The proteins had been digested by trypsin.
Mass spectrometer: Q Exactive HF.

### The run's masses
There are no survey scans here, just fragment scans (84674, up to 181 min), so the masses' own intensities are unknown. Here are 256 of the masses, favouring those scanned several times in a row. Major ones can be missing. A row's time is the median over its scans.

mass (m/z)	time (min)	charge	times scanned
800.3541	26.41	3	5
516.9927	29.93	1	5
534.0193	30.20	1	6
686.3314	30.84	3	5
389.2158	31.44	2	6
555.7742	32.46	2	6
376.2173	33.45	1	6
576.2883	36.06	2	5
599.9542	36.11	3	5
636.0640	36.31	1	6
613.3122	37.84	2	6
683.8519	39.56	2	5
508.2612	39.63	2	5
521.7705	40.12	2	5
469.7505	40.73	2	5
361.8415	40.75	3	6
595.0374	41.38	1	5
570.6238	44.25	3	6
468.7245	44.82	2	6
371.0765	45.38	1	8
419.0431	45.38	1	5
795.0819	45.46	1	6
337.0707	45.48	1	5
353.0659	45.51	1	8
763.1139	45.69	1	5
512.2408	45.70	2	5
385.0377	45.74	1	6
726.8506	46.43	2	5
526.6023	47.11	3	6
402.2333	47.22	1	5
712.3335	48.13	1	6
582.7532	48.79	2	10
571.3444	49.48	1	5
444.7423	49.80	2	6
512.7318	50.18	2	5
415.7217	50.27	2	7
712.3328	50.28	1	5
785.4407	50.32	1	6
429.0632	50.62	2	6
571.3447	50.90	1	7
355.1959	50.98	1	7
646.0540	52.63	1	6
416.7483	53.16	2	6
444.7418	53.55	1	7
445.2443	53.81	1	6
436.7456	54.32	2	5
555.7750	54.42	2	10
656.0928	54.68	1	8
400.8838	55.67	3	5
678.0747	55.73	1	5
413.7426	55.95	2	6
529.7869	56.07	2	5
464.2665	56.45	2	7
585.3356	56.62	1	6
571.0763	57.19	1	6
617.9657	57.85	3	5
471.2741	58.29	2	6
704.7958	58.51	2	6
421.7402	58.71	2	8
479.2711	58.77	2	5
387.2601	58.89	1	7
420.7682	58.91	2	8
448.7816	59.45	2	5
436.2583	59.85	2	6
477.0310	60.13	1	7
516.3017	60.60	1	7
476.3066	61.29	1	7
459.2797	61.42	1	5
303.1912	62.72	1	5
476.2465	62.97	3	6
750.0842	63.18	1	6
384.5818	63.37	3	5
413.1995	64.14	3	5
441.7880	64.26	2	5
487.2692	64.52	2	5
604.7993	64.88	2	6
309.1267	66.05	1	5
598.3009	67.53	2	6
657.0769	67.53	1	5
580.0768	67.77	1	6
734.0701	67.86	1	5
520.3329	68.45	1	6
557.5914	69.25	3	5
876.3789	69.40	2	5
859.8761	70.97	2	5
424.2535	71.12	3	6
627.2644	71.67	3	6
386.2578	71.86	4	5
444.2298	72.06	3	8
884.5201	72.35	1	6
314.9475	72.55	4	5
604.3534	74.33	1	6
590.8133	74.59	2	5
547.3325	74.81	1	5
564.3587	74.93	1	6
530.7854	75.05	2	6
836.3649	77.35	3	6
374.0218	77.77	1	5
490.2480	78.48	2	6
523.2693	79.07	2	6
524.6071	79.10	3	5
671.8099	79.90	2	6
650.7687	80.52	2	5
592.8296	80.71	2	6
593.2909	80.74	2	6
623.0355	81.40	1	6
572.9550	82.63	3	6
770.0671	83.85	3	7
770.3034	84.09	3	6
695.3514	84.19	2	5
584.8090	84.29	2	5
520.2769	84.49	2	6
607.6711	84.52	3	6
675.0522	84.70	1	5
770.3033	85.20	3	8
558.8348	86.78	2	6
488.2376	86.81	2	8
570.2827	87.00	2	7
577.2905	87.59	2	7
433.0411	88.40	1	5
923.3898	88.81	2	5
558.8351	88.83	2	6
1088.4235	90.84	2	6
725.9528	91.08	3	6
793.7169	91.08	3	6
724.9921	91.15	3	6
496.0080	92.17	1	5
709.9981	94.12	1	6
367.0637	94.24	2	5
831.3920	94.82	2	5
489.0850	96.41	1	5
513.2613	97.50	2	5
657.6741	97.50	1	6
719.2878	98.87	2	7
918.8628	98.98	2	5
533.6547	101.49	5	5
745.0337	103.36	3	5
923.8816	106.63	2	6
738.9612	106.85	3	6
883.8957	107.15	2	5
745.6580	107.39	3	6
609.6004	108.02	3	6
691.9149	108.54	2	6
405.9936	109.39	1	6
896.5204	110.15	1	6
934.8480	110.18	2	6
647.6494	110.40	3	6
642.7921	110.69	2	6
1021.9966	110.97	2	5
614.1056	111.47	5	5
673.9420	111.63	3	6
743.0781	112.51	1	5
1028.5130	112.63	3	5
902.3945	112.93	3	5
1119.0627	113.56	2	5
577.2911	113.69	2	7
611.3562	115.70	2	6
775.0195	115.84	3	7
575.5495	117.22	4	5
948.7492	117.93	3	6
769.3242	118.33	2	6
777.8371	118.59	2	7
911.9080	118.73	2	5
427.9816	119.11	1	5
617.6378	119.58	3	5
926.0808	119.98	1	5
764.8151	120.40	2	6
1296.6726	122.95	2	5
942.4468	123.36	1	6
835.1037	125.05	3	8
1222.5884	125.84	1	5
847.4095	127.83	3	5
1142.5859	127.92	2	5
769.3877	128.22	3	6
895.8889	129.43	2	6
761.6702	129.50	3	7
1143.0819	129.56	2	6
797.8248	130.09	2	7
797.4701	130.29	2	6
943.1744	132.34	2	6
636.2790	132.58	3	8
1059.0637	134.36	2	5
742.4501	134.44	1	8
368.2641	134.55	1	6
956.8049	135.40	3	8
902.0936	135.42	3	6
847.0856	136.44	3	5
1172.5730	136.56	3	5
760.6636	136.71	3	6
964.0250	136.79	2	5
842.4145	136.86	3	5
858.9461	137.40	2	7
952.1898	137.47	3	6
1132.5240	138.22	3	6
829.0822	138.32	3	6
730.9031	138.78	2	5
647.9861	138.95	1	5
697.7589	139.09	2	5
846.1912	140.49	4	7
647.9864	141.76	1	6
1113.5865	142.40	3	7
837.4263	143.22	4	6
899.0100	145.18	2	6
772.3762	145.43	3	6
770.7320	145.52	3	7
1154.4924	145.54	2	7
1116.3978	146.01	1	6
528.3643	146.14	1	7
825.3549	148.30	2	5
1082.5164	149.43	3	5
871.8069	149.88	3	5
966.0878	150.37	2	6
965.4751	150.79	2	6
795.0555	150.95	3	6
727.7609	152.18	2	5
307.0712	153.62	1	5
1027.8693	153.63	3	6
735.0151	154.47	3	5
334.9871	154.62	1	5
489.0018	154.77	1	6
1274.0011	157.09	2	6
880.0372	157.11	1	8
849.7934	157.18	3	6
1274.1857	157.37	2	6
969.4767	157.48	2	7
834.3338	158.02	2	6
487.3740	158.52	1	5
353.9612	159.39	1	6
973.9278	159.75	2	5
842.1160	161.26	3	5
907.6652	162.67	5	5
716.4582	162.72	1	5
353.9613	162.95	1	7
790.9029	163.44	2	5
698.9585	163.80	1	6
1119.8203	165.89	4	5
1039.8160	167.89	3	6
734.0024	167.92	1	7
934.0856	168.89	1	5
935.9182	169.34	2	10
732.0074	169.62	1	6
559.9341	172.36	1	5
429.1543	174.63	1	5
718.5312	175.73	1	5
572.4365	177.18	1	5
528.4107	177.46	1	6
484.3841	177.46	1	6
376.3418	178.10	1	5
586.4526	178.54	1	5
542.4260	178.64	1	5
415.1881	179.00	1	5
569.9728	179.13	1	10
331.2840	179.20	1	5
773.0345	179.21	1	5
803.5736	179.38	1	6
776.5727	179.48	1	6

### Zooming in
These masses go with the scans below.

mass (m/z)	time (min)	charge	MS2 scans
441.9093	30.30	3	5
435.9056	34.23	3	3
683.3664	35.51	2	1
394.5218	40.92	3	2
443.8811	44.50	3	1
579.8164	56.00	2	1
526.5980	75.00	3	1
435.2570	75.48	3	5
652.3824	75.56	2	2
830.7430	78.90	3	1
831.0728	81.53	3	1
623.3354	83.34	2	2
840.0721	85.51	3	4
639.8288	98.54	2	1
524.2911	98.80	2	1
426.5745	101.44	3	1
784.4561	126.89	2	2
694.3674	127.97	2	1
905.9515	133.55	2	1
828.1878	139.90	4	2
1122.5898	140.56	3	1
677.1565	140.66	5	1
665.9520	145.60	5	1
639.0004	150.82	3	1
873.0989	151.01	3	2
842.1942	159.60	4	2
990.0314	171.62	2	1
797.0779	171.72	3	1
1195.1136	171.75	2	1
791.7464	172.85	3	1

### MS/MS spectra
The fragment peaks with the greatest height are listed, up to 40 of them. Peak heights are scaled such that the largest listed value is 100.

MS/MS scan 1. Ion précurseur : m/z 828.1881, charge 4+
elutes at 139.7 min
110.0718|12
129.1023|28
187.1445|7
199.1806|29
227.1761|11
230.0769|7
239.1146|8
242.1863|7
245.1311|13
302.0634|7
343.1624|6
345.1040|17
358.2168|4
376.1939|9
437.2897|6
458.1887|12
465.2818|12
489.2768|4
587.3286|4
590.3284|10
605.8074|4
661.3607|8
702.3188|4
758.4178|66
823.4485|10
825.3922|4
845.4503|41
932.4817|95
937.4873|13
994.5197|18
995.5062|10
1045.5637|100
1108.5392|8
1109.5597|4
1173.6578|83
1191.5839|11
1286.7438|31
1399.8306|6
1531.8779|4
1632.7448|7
Fragment matches: 110.0718 = immonium H, 199.1806 = a2, 227.1761 = b2, 230.0769 = int DN, 239.1146 = int TH, 242.1863 = int IK, 245.1311 = int IM, 343.1624 = int LDN, 345.1040 = int DND, 358.2168 = int IML, 376.1939 = y3, 437.2897 = a4, 458.1887 = int LDND, 465.2818 = b4, 489.2768 = y4, 587.3286 = y11 2+, 590.3284 = y5, 661.3607 = y6, 758.4178 = y7, 823.4485 = b7, 825.3922 = b15-NH3 2+, 845.4503 = y8, 932.4817 = y9, 937.4873 = b8, 994.5197 = b9, 1045.5637 = y10, 1108.5392 = b10, 1173.6578 = y11, 1191.5839 = b11-H2O, 1286.7438 = y12, 1399.8306 = y13
Candidates: {"IITHPNFNGNTLDNDIMLIKLSSPATLNSR": "firm"}

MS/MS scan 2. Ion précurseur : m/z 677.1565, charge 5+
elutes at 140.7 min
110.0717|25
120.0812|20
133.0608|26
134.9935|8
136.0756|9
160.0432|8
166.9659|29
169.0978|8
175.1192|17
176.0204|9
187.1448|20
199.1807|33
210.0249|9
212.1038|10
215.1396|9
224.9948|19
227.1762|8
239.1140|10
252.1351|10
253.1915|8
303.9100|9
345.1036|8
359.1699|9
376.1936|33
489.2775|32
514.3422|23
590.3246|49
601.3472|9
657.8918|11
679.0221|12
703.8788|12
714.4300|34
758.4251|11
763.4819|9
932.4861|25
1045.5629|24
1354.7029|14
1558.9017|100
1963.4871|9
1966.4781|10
Fragment matches: 110.0717 = immonium H, 120.0812 = immonium F, 169.0978 = int PA, 175.1192 = y1, 187.1448 = int IT-CO, 199.1807 = int LI-CO, 215.1396 = int IT, 227.1762 = int LI, 239.1140 = int TH, 345.1036 = int DND, 359.1699 = y3-NH3, 376.1936 = y3, 489.2775 = y4, 514.3422 = int MLIK(me2), 590.3246 = y5, 601.3472 = y11 2+, 657.8918 = y12 2+, 714.4300 = y13 2+, 758.4251 = y7, 932.4861 = y9, 1045.5629 = y10, 1558.9017 = y14
Candidates: {"(me2)-IITHP(ox)NFNGNTLDNDIMLIK(me2)LSSPATLNSR": "speculative", "(me2)-IITHPNFNGNTLDNDIM(ox)LIK(me2)LSSPATLNSR": "speculative", "(me2)-IITH(ox)PNFNGNTLDNDIMLIK(me2)LSSPATLNSR": "speculative"}

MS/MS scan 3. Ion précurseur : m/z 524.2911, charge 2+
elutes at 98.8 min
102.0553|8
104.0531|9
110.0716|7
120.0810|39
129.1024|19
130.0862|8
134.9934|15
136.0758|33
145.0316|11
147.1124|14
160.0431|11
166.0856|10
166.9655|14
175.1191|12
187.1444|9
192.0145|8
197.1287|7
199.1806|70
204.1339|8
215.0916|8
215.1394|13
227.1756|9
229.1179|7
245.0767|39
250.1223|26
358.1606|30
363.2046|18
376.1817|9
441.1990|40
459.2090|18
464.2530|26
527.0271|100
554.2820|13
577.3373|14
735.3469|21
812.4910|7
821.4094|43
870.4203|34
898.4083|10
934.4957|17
Fragment matches: 102.0553 = immonium E, 129.1024 = y1-H2O, 130.0862 = y1-NH3, 147.1124 = y1, 199.1806 = a2, 227.1756 = b2, 250.1223 = y2, 358.1606 = int LDE, 363.2046 = y3, 459.2090 = int DELT, 464.2530 = y4, 577.3373 = y5, 821.4094 = y7, 934.4957 = y8
Candidates: {"ILDELTLCK": "good"}

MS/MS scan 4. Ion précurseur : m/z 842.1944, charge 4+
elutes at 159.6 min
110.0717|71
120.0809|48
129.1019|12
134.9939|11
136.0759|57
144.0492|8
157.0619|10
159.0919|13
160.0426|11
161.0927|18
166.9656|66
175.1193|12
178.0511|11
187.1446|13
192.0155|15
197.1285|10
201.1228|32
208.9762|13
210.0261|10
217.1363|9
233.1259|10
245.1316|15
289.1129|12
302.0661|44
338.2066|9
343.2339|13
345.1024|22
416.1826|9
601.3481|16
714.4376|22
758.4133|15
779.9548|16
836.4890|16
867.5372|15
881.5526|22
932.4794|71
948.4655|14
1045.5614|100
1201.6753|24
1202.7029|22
Fragment matches: 110.0717 = immonium H, 120.0809 = immonium F, 175.1193 = y1, 201.1228 = int LS, 217.1363 = int IM-CO, 245.1316 = int IM, 345.1024 = int DND, 601.3481 = y11 2+, 714.4376 = y13 2+, 758.4133 = y7, 779.9548 = y14 2+, 836.4890 = y15 2+, 932.4794 = y9, 1045.5614 = y10, 1201.6753 = y11
Candidates: {"(me2)-IITHPNFNGNTLDNDIMLIK(me2)LSSPATLNSR": "tentative"}

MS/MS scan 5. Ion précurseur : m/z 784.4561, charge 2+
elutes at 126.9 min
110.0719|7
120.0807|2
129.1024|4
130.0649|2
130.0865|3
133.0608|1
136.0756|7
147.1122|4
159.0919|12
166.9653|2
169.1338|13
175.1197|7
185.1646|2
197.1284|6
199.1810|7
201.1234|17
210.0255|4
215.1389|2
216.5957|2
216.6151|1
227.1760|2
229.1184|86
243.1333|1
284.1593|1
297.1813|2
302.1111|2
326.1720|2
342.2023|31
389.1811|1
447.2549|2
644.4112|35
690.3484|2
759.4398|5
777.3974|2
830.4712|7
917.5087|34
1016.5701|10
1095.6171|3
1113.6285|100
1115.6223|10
Fragment matches: 169.1338 = int PV-CO, 175.1197 = y1, 197.1284 = int PV, 199.1810 = int LL-CO, 201.1234 = a2, 215.1389 = int EL-CO, 227.1760 = int LL, 229.1184 = b2, 243.1333 = int EL, 284.1593 = int PVS, 342.2023 = b3, 644.4112 = y6, 759.4398 = y7, 830.4712 = y8, 917.5087 = y9, 1016.5701 = y10, 1095.6171 = y11-H2O, 1113.6285 = y11
Candidates: {"VELLPVSADSGLVLR": "firm"}

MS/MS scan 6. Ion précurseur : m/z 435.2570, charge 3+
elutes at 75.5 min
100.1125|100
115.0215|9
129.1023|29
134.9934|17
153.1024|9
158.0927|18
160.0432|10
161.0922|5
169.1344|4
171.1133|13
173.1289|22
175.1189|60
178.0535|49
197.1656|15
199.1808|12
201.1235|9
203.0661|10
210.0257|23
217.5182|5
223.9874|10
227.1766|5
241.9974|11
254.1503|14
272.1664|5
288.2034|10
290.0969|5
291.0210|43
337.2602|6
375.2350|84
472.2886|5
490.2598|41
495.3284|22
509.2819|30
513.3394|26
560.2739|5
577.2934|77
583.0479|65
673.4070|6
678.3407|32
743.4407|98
Fragment matches: 158.0927 = y1-NH3, 169.1344 = b3-H2O 2+, 175.1189 = y1, 288.2034 = y2, 290.0969 = int SDS, 337.2602 = b3-H2O, 375.2350 = y3, 490.2598 = y4, 495.3284 = b5-H2O, 513.3394 = b5, 577.2934 = y5, 678.3407 = y6
Candidates: {"KLIASLTSDSLR": "firm"}

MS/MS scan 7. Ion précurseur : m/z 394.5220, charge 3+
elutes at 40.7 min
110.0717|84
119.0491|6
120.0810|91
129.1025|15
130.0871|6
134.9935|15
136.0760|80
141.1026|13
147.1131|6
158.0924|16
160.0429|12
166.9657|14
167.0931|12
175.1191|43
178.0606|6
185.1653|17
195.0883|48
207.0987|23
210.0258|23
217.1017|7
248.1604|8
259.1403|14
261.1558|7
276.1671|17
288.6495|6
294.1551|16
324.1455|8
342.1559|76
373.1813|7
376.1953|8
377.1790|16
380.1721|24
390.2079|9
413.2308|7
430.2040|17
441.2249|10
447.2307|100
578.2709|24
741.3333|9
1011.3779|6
Fragment matches: 110.0717 = immonium H, 120.0810 = immonium F, 136.0760 = immonium Y, 158.0924 = y1-NH3, 167.0931 = int GH-CO, 175.1191 = y1, 195.0883 = int GH, 259.1403 = y2-NH3, 276.1671 = y2, 294.1551 = int GHV, 324.1455 = b3-H2O, 342.1559 = b3, 373.1813 = y3-NH3, 390.2079 = y3, 413.2308 = a4, 430.2040 = y4-NH3, 441.2249 = b4, 447.2307 = y4, 578.2709 = y5, 741.3333 = y6
Candidates: {"FGHVYMGNTR": "firm"}

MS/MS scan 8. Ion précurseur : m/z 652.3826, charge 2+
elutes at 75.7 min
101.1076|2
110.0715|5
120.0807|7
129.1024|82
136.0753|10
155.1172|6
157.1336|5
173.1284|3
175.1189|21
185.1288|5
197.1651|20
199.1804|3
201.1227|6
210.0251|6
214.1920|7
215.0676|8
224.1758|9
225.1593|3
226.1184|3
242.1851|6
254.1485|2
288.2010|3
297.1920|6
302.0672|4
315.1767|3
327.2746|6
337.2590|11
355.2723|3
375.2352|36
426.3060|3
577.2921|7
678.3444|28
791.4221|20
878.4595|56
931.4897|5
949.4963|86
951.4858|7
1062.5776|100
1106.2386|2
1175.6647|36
Same neutral mass as scan 6, at another charge and at about the same time. Shared peaks include scan 6's y1, y2, y3, y5 and y6.
Fragment matches: 101.1076 = a1, 157.1336 = int IA-CO, 173.1284 = int SL-CO, 175.1189 = y1, 185.1288 = int IA, 201.1227 = int SL, 214.1920 = a2, 224.1758 = b2-H2O, 225.1593 = b2-NH3, 242.1851 = b2, 288.2010 = y2, 327.2746 = a3, 337.2590 = b3-H2O, 355.2723 = b3, 375.2352 = y3, 426.3060 = b4, 577.2921 = y5, 678.3444 = y6, 791.4221 = y7, 878.4595 = y8, 931.4897 = y9-H2O, 949.4963 = y9, 1062.5776 = y10, 1175.6647 = y11
Candidates: {"KLIASLTSDSLR": "firm"}

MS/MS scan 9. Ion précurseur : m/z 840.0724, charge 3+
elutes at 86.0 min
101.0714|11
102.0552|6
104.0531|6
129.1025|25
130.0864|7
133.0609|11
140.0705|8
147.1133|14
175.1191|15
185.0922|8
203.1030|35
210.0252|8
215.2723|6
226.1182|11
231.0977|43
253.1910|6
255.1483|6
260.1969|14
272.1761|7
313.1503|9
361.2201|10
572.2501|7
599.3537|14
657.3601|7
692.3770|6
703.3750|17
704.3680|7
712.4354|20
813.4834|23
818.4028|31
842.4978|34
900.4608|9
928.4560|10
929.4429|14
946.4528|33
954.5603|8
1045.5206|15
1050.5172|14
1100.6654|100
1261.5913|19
Fragment matches: 101.0714 = immonium Q, 102.0552 = immonium E, 104.0531 = immonium M, 175.1191 = y1, 203.1030 = a2, 231.0977 = b2, 313.1503 = int PSQ, 361.2201 = y3, 572.2501 = int PSQMQ, 703.3750 = y6, 818.4028 = y7, 928.4560 = y8-H2O, 929.4429 = y8-NH3, 946.4528 = y8, 1045.5206 = y9, 1261.5913 = y11
Candidates: {"TEIDKPSQMQVTDVQDNS(fo)ISVR": "speculative"}

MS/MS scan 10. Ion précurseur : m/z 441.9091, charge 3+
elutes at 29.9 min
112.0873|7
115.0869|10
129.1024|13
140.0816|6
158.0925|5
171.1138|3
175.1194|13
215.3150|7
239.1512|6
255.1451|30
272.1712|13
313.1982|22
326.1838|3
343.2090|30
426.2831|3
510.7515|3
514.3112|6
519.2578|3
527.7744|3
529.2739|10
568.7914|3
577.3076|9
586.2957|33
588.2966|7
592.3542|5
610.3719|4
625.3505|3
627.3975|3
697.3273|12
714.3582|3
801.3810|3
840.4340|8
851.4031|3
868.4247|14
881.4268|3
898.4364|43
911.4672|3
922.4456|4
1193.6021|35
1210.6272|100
Fragment matches: 112.0873 = immonium R-NH3, 158.0925 = y1-NH3, 171.1138 = b2, 175.1194 = y1, 255.1451 = y2-NH3, 272.1712 = y2, 313.1982 = int GVR, 326.1838 = y3-NH3, 343.2090 = y3, 426.2831 = b4, 519.2578 = y10-NH3 2+, 527.7744 = y10 2+, 529.2739 = y5, 568.7914 = y11-NH3 2+, 577.3076 = y11 2+, 586.2957 = y6, 592.3542 = b6-H2O, 610.3719 = b6, 697.3273 = y7-NH3, 714.3582 = y7, 801.3810 = y8, 881.4268 = y9-NH3, 898.4364 = y9, 1193.6021 = y12-NH3, 1210.6272 = y12
Candidates: {"LGVRPSQGGEAPR": "firm"}

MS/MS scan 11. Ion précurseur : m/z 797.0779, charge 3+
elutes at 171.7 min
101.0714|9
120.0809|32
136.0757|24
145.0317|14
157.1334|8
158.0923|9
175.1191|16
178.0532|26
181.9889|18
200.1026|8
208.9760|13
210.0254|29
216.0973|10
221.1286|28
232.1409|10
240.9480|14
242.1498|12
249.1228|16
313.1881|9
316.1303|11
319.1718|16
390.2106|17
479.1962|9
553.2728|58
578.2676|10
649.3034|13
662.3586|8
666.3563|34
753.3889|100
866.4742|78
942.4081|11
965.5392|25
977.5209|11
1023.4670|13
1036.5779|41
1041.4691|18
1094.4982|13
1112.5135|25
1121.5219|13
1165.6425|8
Fragment matches: 101.0714 = immonium Q, 120.0809 = immonium F, 136.0757 = immonium Y, 158.0923 = y1-NH3, 175.1191 = y1, 200.1026 = int QA, 216.0973 = int NT, 221.1286 = a2, 232.1409 = y2, 242.1498 = int IQ, 249.1228 = b2, 313.1881 = int AIQ, 316.1303 = int PAM(ox), 319.1718 = y3, 390.2106 = y4, 479.1962 = int PAM(ox)Y, 553.2728 = y5, 578.2676 = int PAM(ox)YV, 649.3034 = int PAM(ox)YVA, 666.3563 = y6, 753.3889 = y7, 866.4742 = y8, 942.4081 = b8, 965.5392 = y9, 1023.4670 = b9-H2O, 1036.5779 = y10, 1041.4691 = b9, 1094.4982 = b10-H2O, 1112.5135 = b10
Candidates: {"TFNTPAM(ox)YVAIQAVLSLYASGR": "fair", "TFNTP(ox)AMYVAIQAVLSLYASGR": "speculative"}

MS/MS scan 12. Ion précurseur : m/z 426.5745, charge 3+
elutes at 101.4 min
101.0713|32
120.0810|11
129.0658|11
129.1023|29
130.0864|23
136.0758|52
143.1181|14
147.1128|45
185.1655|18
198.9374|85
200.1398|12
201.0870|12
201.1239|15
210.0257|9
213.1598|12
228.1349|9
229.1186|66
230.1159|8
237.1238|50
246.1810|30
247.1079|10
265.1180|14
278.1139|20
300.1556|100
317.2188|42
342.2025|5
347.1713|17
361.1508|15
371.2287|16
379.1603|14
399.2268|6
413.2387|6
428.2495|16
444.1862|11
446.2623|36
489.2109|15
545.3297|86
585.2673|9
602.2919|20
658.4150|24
Fragment matches: 101.0713 = a2, 129.0658 = b2, 129.1023 = y1-H2O, 130.0864 = y1-NH3, 136.0758 = immonium Y, 147.1128 = y1, 185.1655 = int IV-CO, 200.1398 = int NI-CO, 201.0870 = int EA, 201.1239 = int VE-CO, 213.1598 = int IV, 228.1349 = int NI, 229.1186 = int VE, 230.1159 = b3, 237.1238 = int TY-CO, 246.1810 = y2, 247.1079 = int TY-H2O, 265.1180 = int TY, 278.1139 = int YN, 300.1556 = int VEA, 317.2188 = y3, 342.2025 = int IVE, 361.1508 = int TYN-H2O, 379.1603 = int TYN, 399.2268 = int VEAV, 413.2387 = int IVEA, 428.2495 = y4-H2O, 446.2623 = y4, 489.2109 = b5-H2O, 545.3297 = y5, 602.2919 = b6-H2O, 658.4150 = y6
Candidates: {"GATYNIIVEAVK": "firm"}

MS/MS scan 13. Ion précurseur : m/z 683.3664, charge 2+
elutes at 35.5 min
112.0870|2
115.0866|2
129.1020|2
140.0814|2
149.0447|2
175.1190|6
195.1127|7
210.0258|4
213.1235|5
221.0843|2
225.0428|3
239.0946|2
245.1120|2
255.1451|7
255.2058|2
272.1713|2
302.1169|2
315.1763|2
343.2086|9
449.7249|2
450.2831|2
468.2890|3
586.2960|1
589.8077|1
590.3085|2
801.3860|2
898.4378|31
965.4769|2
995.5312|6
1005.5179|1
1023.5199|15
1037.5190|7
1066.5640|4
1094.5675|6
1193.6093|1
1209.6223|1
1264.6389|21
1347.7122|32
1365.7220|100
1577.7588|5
Compared with scan 10, the neutral mass is about 42.01 Da heavier. The peaks in common include scan 10's y1, y2, y3, y6, y8 and y9. Moved by the same mass: that scan's b2 to 213.1235, b4 to 468.2890.
Fragment matches: 112.0870 = immonium R-NH3, 175.1190 = y1, 195.1127 = b2-H2O, 213.1235 = b2, 255.1451 = y2-NH3, 272.1713 = y2, 343.2086 = y3, 449.7249 = y9 2+, 450.2831 = b4-H2O, 468.2890 = b4, 586.2960 = y6, 801.3860 = y8, 898.4378 = y9, 995.5312 = a10, 1005.5179 = b10-H2O, 1023.5199 = b10, 1037.5190 = y10-NH3, 1066.5640 = a11, 1094.5675 = b11, 1193.6093 = y12-NH3, 1365.7220 = precursor
Candidates: {"(ac)-LGVRPSQGGEAPR": "good"}

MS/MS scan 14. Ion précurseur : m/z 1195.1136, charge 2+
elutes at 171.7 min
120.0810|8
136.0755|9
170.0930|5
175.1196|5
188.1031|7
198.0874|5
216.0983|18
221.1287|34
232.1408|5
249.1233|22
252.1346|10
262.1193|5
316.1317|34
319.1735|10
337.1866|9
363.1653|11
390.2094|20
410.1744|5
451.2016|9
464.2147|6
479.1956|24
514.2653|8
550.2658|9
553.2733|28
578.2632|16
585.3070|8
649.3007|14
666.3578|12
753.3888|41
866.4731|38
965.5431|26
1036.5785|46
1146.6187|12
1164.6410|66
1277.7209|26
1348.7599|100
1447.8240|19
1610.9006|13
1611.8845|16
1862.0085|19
Fragment matches: 120.0810 = immonium F, 136.0755 = immonium Y, 175.1196 = y1, 188.1031 = int NT-CO, 198.0874 = int NT-H2O, 216.0983 = int NT, 221.1287 = a2, 232.1408 = y2, 249.1233 = b2, 262.1193 = int FN, 316.1317 = int PAM(ox), 319.1735 = y3, 363.1653 = b3, 390.2094 = y4, 410.1744 = int M(ox)YV, 464.2147 = b4, 479.1956 = int PAM(ox)Y, 553.2733 = y5, 578.2632 = int PAM(ox)YV, 649.3007 = int PAM(ox)YVA, 666.3578 = y6, 753.3888 = y7, 866.4731 = y8, 965.5431 = y9, 1036.5785 = y10, 1146.6187 = y11-H2O, 1164.6410 = y11, 1277.7209 = y12, 1348.7599 = y13, 1447.8240 = y14, 1610.9006 = y15, 1862.0085 = y18-CH4SO
Candidates: {"TFNTPAM(ox)YVAIQAVLSLYASGR": "fair", "TFNTP(ox)AMYVAIQAVLSLYASGR": "speculative"}

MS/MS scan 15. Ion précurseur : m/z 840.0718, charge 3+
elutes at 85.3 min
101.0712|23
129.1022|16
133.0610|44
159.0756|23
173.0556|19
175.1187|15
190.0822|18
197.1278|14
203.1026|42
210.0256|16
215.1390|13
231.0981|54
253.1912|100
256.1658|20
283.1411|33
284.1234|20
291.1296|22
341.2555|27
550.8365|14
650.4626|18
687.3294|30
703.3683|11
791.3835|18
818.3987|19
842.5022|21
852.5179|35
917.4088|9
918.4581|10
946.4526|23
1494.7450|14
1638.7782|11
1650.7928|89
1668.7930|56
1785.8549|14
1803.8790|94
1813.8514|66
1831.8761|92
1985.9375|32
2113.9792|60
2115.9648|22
Fragment matches: 101.0712 = immonium Q, 175.1187 = y1, 203.1026 = a2, 231.0981 = b2, 703.3683 = y6, 818.3987 = y7, 946.4526 = y8
Candidates: {"TEIDKPSQMQVTDVQDNSIS(fo)VR": "speculative", "TEIDKPSQMQVTDVQDNS(fo)ISVR": "speculative"}

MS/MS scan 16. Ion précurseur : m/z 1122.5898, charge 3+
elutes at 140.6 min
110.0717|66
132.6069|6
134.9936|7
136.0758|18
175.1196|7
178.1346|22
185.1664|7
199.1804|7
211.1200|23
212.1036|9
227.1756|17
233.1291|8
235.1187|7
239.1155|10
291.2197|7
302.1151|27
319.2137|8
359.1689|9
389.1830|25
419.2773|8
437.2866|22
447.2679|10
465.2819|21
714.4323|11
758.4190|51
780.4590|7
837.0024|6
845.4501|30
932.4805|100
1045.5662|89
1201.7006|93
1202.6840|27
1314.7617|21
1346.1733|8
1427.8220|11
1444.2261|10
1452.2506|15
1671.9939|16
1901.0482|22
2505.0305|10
Fragment matches: 110.0717 = immonium H, 175.1196 = y1, 199.1804 = int LI-CO, 211.1200 = int TH-CO, 212.1036 = int PN, 227.1756 = int LI, 235.1187 = int HP, 239.1155 = int TH, 359.1689 = y3-NH3, 714.4323 = y13 2+, 758.4190 = y7, 845.4501 = y8, 932.4805 = y9, 1045.5662 = y10, 1201.7006 = y11, 1314.7617 = y12, 1671.9939 = y15, 1901.0482 = y17
Candidates: {"(me2)-IITHPNFNGNTLDNDIMLIK(me2)LSSPATLNSR": "tentative"}

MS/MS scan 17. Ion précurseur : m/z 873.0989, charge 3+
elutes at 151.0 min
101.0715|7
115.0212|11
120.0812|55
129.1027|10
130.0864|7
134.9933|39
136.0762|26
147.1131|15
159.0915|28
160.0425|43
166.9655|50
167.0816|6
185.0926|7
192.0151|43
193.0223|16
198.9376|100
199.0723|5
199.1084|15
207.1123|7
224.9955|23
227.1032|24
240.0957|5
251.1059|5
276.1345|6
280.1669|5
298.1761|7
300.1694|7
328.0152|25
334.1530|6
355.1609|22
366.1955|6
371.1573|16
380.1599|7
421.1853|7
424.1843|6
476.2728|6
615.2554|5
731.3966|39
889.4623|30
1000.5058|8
Fragment matches: 101.0715 = immonium Q, 120.0812 = immonium F, 129.1027 = y1-H2O, 130.0864 = y1-NH3, 136.0762 = immonium Y, 147.1131 = y1, 159.0915 = immonium W, 251.1059 = b2, 355.1609 = int PEQ, 366.1955 = y7 2+, 371.1573 = int PSAD, 380.1599 = b3-H2O, 421.1853 = int SFW, 476.2728 = y4, 731.3966 = y7, 889.4623 = y9, 1000.5058 = y10-NH3
Candidates: {"YSFWLTTIPEQSFQGTPSADTLK": "tentative"}

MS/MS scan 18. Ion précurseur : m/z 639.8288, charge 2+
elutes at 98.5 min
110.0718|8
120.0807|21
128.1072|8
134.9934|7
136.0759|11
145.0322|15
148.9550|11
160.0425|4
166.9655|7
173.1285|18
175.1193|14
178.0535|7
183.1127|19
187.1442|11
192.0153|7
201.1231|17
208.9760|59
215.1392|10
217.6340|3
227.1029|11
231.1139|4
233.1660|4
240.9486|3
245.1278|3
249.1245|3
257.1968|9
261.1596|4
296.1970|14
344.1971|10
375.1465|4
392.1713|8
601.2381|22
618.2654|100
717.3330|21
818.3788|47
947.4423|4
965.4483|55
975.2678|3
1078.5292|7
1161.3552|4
Fragment matches: 120.0807 = immonium F, 173.1285 = int TV-CO, 175.1193 = y1, 183.1127 = int TV-H2O, 187.1442 = a2, 201.1231 = int TV, 215.1392 = b2, 227.1029 = int PE, 231.1139 = int FT-H2O, 249.1245 = int FT, 296.1970 = b3-H2O, 375.1465 = y3-NH3, 392.1713 = y3, 601.2381 = y5-NH3, 618.2654 = y5, 717.3330 = y6, 818.3788 = y7, 947.4423 = y8-H2O, 965.4483 = y8
Candidates: {"LTVFTVPENCR": "good"}

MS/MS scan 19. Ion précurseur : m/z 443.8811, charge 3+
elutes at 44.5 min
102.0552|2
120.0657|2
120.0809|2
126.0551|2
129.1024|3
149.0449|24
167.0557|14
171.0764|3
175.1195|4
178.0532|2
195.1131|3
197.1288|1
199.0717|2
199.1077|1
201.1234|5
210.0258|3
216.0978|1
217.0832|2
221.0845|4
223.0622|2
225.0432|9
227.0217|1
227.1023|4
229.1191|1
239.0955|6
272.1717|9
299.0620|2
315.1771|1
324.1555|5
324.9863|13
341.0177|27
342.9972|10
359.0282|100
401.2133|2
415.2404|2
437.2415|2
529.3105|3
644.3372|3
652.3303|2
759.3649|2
Fragment matches: 102.0552 = immonium E, 175.1195 = y1, 272.1717 = y2, 401.2133 = y3, 529.3105 = y4, 644.3372 = y5, 759.3649 = y6
Candidates: {"NDLDLDDKEPR": "good"}

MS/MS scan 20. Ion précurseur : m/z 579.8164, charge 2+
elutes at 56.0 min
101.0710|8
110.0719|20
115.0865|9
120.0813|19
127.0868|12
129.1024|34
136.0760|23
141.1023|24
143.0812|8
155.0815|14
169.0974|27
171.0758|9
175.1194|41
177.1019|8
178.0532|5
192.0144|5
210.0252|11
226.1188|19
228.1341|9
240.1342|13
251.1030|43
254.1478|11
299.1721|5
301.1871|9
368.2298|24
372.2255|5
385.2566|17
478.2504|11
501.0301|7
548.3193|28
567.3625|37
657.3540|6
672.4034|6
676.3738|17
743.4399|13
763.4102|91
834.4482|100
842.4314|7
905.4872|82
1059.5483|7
Fragment matches: 101.0710 = immonium Q, 115.0865 = int AA-CO, 127.0868 = int GP-CO, 129.1024 = a2, 136.0760 = immonium Y, 141.1023 = int PA-CO, 143.0812 = int AA, 155.0815 = int GP, 169.0974 = int PA, 175.1194 = y1, 226.1188 = int GPA, 240.1342 = int PAA, 254.1478 = b3, 368.2298 = y3-NH3, 385.2566 = y3, 548.3193 = y4, 676.3738 = y5, 763.4102 = y6, 834.4482 = y7, 905.4872 = y8, 1059.5483 = y10
Candidates: {"VGPAASQYPLR": "firm"}

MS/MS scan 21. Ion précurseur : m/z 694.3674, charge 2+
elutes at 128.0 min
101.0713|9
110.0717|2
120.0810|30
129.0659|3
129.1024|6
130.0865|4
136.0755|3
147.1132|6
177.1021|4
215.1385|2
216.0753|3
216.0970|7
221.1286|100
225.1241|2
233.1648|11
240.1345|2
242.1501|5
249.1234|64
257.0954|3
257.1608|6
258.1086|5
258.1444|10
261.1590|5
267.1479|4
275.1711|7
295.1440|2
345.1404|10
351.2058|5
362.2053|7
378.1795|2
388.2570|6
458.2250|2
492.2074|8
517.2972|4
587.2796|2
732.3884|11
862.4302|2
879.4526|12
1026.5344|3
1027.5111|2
Fragment matches: 101.0713 = immonium Q, 120.0810 = immonium F, 129.1024 = y1-H2O, 130.0865 = y1-NH3, 147.1132 = y1, 216.0970 = int SQ, 221.1286 = a2, 233.1648 = int FL-CO, 242.1501 = int IQ, 249.1234 = b2, 257.1608 = y2-H2O, 258.1086 = int QE, 258.1444 = y2-NH3, 261.1590 = int FL, 267.1479 = int FF-CO, 275.1711 = y2, 295.1440 = int FF, 345.1404 = int SQE, 362.2053 = b3, 388.2570 = y3, 458.2250 = int SQEI, 492.2074 = int FSQE, 517.2972 = y4, 732.3884 = y6, 862.4302 = y7-NH3, 879.4526 = y7, 1026.5344 = y8
Candidates: {"TFLFFSQEIQK": "firm"}

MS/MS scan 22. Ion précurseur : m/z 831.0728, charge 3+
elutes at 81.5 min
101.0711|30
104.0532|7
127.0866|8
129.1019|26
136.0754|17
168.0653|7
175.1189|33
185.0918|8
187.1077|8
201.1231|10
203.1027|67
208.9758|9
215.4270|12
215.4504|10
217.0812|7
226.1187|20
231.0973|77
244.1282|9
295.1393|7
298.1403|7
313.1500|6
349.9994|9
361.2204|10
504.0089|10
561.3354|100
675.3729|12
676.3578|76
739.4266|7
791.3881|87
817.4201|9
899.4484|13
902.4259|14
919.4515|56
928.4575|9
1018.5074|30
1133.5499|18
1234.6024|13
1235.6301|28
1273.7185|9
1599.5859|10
Fragment matches: 101.0711 = immonium Q, 104.0532 = immonium M, 175.1189 = y1, 185.0918 = int PS, 187.1077 = int SV, 201.1231 = int VT, 203.1027 = a2, 217.0812 = int TD, 231.0973 = b2, 244.1282 = int DK, 295.1393 = int PSQ-H2O, 313.1500 = int PSQ, 361.2204 = y3, 561.3354 = y5, 676.3578 = y6, 791.3881 = y7, 899.4484 = b8, 902.4259 = y8-NH3, 919.4515 = y8, 1018.5074 = y9, 1133.5499 = y10, 1234.6024 = y11
Candidates: {"TEIDKPSQMQVTDVQDN(deam)SISVR": "firm"}

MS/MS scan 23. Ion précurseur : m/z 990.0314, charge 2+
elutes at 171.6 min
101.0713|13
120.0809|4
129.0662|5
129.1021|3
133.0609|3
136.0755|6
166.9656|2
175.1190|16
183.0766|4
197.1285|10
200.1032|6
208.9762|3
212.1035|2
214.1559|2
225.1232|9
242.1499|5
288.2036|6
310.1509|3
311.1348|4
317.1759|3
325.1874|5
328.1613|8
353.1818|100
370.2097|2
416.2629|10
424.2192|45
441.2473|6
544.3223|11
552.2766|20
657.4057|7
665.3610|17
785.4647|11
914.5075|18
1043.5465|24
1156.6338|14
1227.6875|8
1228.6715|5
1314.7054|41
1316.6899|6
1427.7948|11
Fragment matches: no assignments
Candidates: none found

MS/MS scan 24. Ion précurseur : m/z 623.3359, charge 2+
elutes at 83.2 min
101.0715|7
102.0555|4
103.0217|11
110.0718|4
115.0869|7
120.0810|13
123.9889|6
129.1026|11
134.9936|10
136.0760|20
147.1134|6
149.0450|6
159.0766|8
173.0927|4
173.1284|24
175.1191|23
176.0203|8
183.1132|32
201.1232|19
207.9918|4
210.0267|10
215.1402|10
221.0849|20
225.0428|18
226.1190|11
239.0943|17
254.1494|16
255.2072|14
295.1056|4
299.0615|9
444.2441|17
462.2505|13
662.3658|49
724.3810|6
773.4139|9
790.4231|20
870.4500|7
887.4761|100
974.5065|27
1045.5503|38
Fragment matches: 101.0715 = immonium Q, 159.0766 = int AS, 173.0927 = int TA, 173.1284 = a2, 175.1191 = y1, 183.1132 = b2-H2O, 201.1232 = b2, 226.1190 = int PQ, 254.1494 = b3-H2O, 444.2441 = y8 2+, 462.2505 = y4, 662.3658 = y6, 790.4231 = y7, 870.4500 = y8-NH3, 887.4761 = y8, 974.5065 = y9, 1045.5503 = y10
Candidates: {"VTASPQSLCALR": "good"}

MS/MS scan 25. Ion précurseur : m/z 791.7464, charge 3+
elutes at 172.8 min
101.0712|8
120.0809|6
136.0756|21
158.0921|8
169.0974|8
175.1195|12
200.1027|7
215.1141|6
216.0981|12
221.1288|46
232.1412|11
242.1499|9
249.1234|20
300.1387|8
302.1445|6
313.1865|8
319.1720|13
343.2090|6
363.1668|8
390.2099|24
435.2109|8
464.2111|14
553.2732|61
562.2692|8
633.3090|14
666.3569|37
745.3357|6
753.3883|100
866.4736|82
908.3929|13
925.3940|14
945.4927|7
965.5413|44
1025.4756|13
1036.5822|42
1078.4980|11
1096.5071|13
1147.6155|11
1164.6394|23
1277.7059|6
Fragment matches: 101.0712 = immonium Q, 120.0809 = immonium F, 136.0756 = immonium Y, 158.0921 = y1-NH3, 169.0974 = int PA, 175.1195 = y1, 200.1027 = int QA, 215.1141 = y2-NH3, 216.0981 = int NT, 221.1288 = a2, 232.1412 = y2, 242.1499 = int IQ, 249.1234 = b2, 300.1387 = int PAM, 302.1445 = y3-NH3, 313.1865 = int AIQ, 319.1720 = y3, 363.1668 = b3, 390.2099 = y4, 464.2111 = b4, 553.2732 = y5, 562.2692 = int PAMYV, 633.3090 = int PAMYVA, 666.3569 = y6, 745.3357 = b7-H2O, 753.3883 = y7, 866.4736 = y8, 908.3929 = b8-H2O, 965.5413 = y9, 1025.4756 = b9, 1036.5822 = y10, 1078.4980 = b10-H2O, 1096.5071 = b10, 1147.6155 = y11-NH3, 1164.6394 = y11
Candidates: {"TFNTPAMYVAIQAVLSLYASGR": "firm"}

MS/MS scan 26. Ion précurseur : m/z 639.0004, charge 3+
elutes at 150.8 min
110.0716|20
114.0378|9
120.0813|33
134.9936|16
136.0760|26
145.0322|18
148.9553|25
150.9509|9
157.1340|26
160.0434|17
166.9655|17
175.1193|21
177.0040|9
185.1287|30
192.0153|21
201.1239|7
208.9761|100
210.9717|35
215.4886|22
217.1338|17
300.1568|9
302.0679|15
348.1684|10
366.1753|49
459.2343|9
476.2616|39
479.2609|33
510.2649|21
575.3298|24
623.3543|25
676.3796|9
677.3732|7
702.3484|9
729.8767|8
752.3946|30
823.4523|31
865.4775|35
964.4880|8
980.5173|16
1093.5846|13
Fragment matches: 110.0716 = immonium H, 120.0813 = immonium F, 175.1193 = y1, 201.1239 = a2, 348.1684 = b3-H2O, 366.1753 = b3, 459.2343 = y4-NH3, 476.2616 = y4, 479.2609 = b4, 575.3298 = y5, 676.3796 = y6, 823.4523 = y7, 964.4880 = b9
Candidates: {"DIHIPGSPFQFTVGPFR": "firm"}

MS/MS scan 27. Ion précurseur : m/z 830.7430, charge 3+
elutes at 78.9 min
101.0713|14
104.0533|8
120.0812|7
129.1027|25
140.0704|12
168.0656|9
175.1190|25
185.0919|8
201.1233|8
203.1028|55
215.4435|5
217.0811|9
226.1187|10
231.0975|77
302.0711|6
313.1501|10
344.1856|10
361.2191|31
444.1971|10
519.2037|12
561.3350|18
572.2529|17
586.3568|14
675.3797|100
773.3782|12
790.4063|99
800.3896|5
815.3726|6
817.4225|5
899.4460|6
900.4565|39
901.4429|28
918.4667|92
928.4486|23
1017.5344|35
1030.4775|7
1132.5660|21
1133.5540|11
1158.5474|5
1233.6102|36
Relative to scan 22, the neutral mass is about 0.99 Da lighter. The peaks in common include that scan's b2, b8, y1, y3 and y5. Shifted by that mass: scan 22's y6 to 675.3797, y7 to 790.4063, y8 to 918.4667, y9 to 1017.5344, y10 to 1132.5660.
Fragment matches: 101.0713 = immonium Q, 104.0533 = immonium M, 175.1190 = y1, 185.0919 = int PS, 201.1233 = int VT, 203.1028 = a2, 217.0811 = int TD, 231.0975 = b2, 313.1501 = int PSQ, 344.1856 = b3, 361.2191 = y3, 561.3350 = y5, 572.2529 = int PSQMQ, 675.3797 = y6, 773.3782 = y7-NH3, 790.4063 = y7, 899.4460 = b8, 900.4565 = y8-H2O, 901.4429 = y8-NH3, 918.4667 = y8, 1017.5344 = y9, 1030.4775 = b9, 1132.5660 = y10, 1158.5474 = b10, 1233.6102 = y11
Candidates: {"TEIDKPSQMQVTDVQDNSISVR": "firm"}

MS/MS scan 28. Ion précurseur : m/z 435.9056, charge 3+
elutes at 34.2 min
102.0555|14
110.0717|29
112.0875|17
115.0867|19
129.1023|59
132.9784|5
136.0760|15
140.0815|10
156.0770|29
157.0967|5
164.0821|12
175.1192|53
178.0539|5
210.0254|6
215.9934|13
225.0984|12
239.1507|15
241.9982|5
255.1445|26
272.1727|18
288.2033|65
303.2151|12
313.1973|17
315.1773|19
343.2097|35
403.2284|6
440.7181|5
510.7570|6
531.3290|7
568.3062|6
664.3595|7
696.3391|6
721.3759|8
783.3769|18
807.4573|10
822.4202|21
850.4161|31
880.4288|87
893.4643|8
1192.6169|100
Compared with scan 10, this peptide measures about 18.01 Da lighter. Shared peaks include scan 10's y1, y2 and y3. Moved by the same mass, divided by the ion's charge: that scan's y7 to 696.3391, y8 to 783.3769, y9 to 880.4288, y11 2+ to 568.3062, y12 to 1192.6169.
Fragment matches: 112.0875 = immonium R-NH3, 129.1023 = int GV-CO, 157.0967 = int GV, 175.1192 = y1, 255.1445 = y2-NH3, 272.1727 = y2, 313.1973 = int GVR, 343.2097 = y3, 440.7181 = y9 2+, 568.3062 = y11 2+, 696.3391 = y7, 783.3769 = y8, 880.4288 = y9, 1192.6169 = y12
Candidates: {"LGVRPSQGGE(-h2o)APR": "fair", "LGVRPS(-h2o)QGGEAPR": "speculative"}

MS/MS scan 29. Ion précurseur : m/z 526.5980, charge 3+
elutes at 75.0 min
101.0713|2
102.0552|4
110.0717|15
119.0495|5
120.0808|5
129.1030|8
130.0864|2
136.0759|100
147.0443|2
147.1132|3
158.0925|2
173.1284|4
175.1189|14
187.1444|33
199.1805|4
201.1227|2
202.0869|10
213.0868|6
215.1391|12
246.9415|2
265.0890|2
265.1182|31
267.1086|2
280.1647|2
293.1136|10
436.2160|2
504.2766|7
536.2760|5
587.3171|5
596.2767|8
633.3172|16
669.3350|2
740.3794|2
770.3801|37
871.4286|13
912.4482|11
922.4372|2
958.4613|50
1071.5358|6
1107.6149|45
Fragment matches: 102.0552 = immonium E, 110.0717 = immonium H, 136.0759 = immonium Y, 158.0925 = y1-NH3, 173.1284 = int IS-CO, 175.1189 = y1, 187.1444 = int TL-CO, 201.1227 = int IS, 215.1391 = int TL, 265.1182 = a2, 267.1086 = int HE, 293.1136 = b2, 436.2160 = y7 2+, 504.2766 = y4, 536.2760 = y9 2+, 633.3172 = y5, 770.3801 = y6, 871.4286 = y7, 958.4613 = y8, 1071.5358 = y9
Candidates: {"YETLISTHES(fo)TIR": "tentative", "YETLISTHEST(fo)IR": "speculative"}

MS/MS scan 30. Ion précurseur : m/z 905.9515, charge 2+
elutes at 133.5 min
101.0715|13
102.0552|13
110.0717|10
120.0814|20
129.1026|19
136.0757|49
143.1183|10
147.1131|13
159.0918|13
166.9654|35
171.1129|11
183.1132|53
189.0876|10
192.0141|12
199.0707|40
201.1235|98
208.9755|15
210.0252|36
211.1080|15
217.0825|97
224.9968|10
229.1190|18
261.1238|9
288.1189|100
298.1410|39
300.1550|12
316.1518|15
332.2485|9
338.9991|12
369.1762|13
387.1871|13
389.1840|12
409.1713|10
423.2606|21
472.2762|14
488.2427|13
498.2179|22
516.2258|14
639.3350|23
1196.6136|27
Fragment matches: 102.0552 = a1, 129.1026 = y1-H2O, 136.0757 = immonium Y, 147.1131 = y1, 201.1235 = a2, 211.1080 = b2-H2O, 229.1190 = b2, 288.1189 = int SEA, 298.1410 = b3-H2O, 300.1550 = int EAV, 316.1518 = b3, 387.1871 = int VSEA, 423.2606 = y3, 498.2179 = b5-H2O, 516.2258 = b5, 639.3350 = y5, 1196.6136 = y10
Candidates: {"EVSEAVVDTLESEYLK": "fair", "EVSAEVVDTLESEYLK": "speculative"}

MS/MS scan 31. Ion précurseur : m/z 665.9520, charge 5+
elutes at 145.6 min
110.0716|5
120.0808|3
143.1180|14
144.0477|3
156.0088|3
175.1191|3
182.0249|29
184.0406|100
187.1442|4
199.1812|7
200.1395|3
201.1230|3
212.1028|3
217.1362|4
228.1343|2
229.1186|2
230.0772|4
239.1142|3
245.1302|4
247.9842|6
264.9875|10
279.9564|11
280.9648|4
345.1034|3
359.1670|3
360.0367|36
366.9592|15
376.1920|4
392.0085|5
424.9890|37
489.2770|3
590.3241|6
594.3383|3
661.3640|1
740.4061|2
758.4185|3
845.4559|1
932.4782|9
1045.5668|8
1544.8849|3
Against scan 1, the neutral mass is about 16.00 Da heavier. The peaks in common include that scan's y3, y4, y5, y6, y7, y8, y9 and y10.
Fragment matches: 110.0716 = immonium H, 120.0808 = immonium F, 175.1191 = y1, 199.1812 = a2, 359.1670 = y3-NH3, 376.1920 = y3, 489.2770 = y4, 590.3241 = y5, 661.3640 = y6, 740.4061 = y7-H2O, 758.4185 = y7, 845.4559 = y8, 932.4782 = y9, 1045.5668 = y10
Candidates: {"IITHPNFNGNTLDNDIM(ox)LIKLSSPATLNSR": "good"}

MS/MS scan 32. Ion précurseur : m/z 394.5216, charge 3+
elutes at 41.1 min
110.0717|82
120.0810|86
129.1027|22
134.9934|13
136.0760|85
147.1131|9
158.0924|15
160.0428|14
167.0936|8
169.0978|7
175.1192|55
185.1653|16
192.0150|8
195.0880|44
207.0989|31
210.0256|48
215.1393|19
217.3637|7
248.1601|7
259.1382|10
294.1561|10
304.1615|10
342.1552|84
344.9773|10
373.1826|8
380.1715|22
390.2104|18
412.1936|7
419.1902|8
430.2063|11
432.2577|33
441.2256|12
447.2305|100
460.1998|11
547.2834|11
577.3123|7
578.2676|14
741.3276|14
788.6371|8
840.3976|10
The same precursor as scan 7 and at about the same time. Recurring here: scan 7's b3, b4, y1, y3, y4, y5 and y6.
Fragment matches: 110.0717 = immonium H, 120.0810 = immonium F, 136.0760 = immonium Y, 158.0924 = y1-NH3, 167.0936 = int GH-CO, 175.1192 = y1, 195.0880 = int GH, 259.1382 = y2-NH3, 294.1561 = int GHV, 342.1552 = b3, 373.1826 = y3-NH3, 390.2104 = y3, 412.1936 = y7-NH3 2+, 430.2063 = y4-NH3, 441.2256 = b4, 447.2305 = y4, 578.2676 = y5, 741.3276 = y6, 840.3976 = y7
Candidates: {"FGHVYMGNTR": "firm"}

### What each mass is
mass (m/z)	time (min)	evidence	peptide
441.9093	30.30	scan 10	LGVRPSQGGEAPR
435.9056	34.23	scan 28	LGVRPSQGGE(-h2o)APR (site uncertain)
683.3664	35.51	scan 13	(ac)-LGVRPSQGGEAPR
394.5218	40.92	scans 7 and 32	FGHVYMGNTR
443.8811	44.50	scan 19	NDLDLDDKEPR
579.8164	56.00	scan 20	VGPAASQYPLR
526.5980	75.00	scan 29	YETLISTHES(fo)TIR (site uncertain)
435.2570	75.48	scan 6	KLIASLTSDSLR
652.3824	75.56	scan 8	KLIASLTSDSLR
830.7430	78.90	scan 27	TEIDKPSQMQVTDVQDNSISVR
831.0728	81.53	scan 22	TEIDKPSQMQVTDVQDN(deam)SISVR
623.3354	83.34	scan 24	VTASPQSLCALR
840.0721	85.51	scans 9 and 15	TEIDKPSQMQVTDVQDNS(fo)ISVR (only a guess)
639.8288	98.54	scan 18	LTVFTVPENCR
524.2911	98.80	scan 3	ILDELTLCK
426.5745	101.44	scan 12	GATYNIIVEAVK
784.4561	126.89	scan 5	VELLPVSADSGLVLR
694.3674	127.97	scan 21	TFLFFSQEIQK
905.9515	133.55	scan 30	EVSEAVVDTLESEYLK (uncertain)
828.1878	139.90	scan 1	IITHPNFNGNTLDNDIMLIKLSSPATLNSR
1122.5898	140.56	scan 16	(me2)-IITHPNFNGNTLDNDIMLIK(me2)LSSPATLNSR (only a guess)
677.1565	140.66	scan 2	(me2)-IITHP(ox)NFNGNTLDNDIMLIK(me2)LSSPATLNSR (only a guess)
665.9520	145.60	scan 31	IITHPNFNGNTLDNDIM(ox)LIKLSSPATLNSR
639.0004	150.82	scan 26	DIHIPGSPFQFTVGPFR
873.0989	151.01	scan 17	YSFWLTTIPEQSFQGTPSADTLK (uncertain)
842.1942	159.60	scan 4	(me2)-IITHPNFNGNTLDNDIMLIK(me2)LSSPATLNSR (only a guess)
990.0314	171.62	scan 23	not assigned
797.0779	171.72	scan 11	TFNTPAM(ox)YVAIQAVLSLYASGR (site uncertain)
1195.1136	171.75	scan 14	TFNTPAM(ox)YVAIQAVLSLYASGR (site uncertain)
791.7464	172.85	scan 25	TFNTPAMYVAIQAVLSLYASGR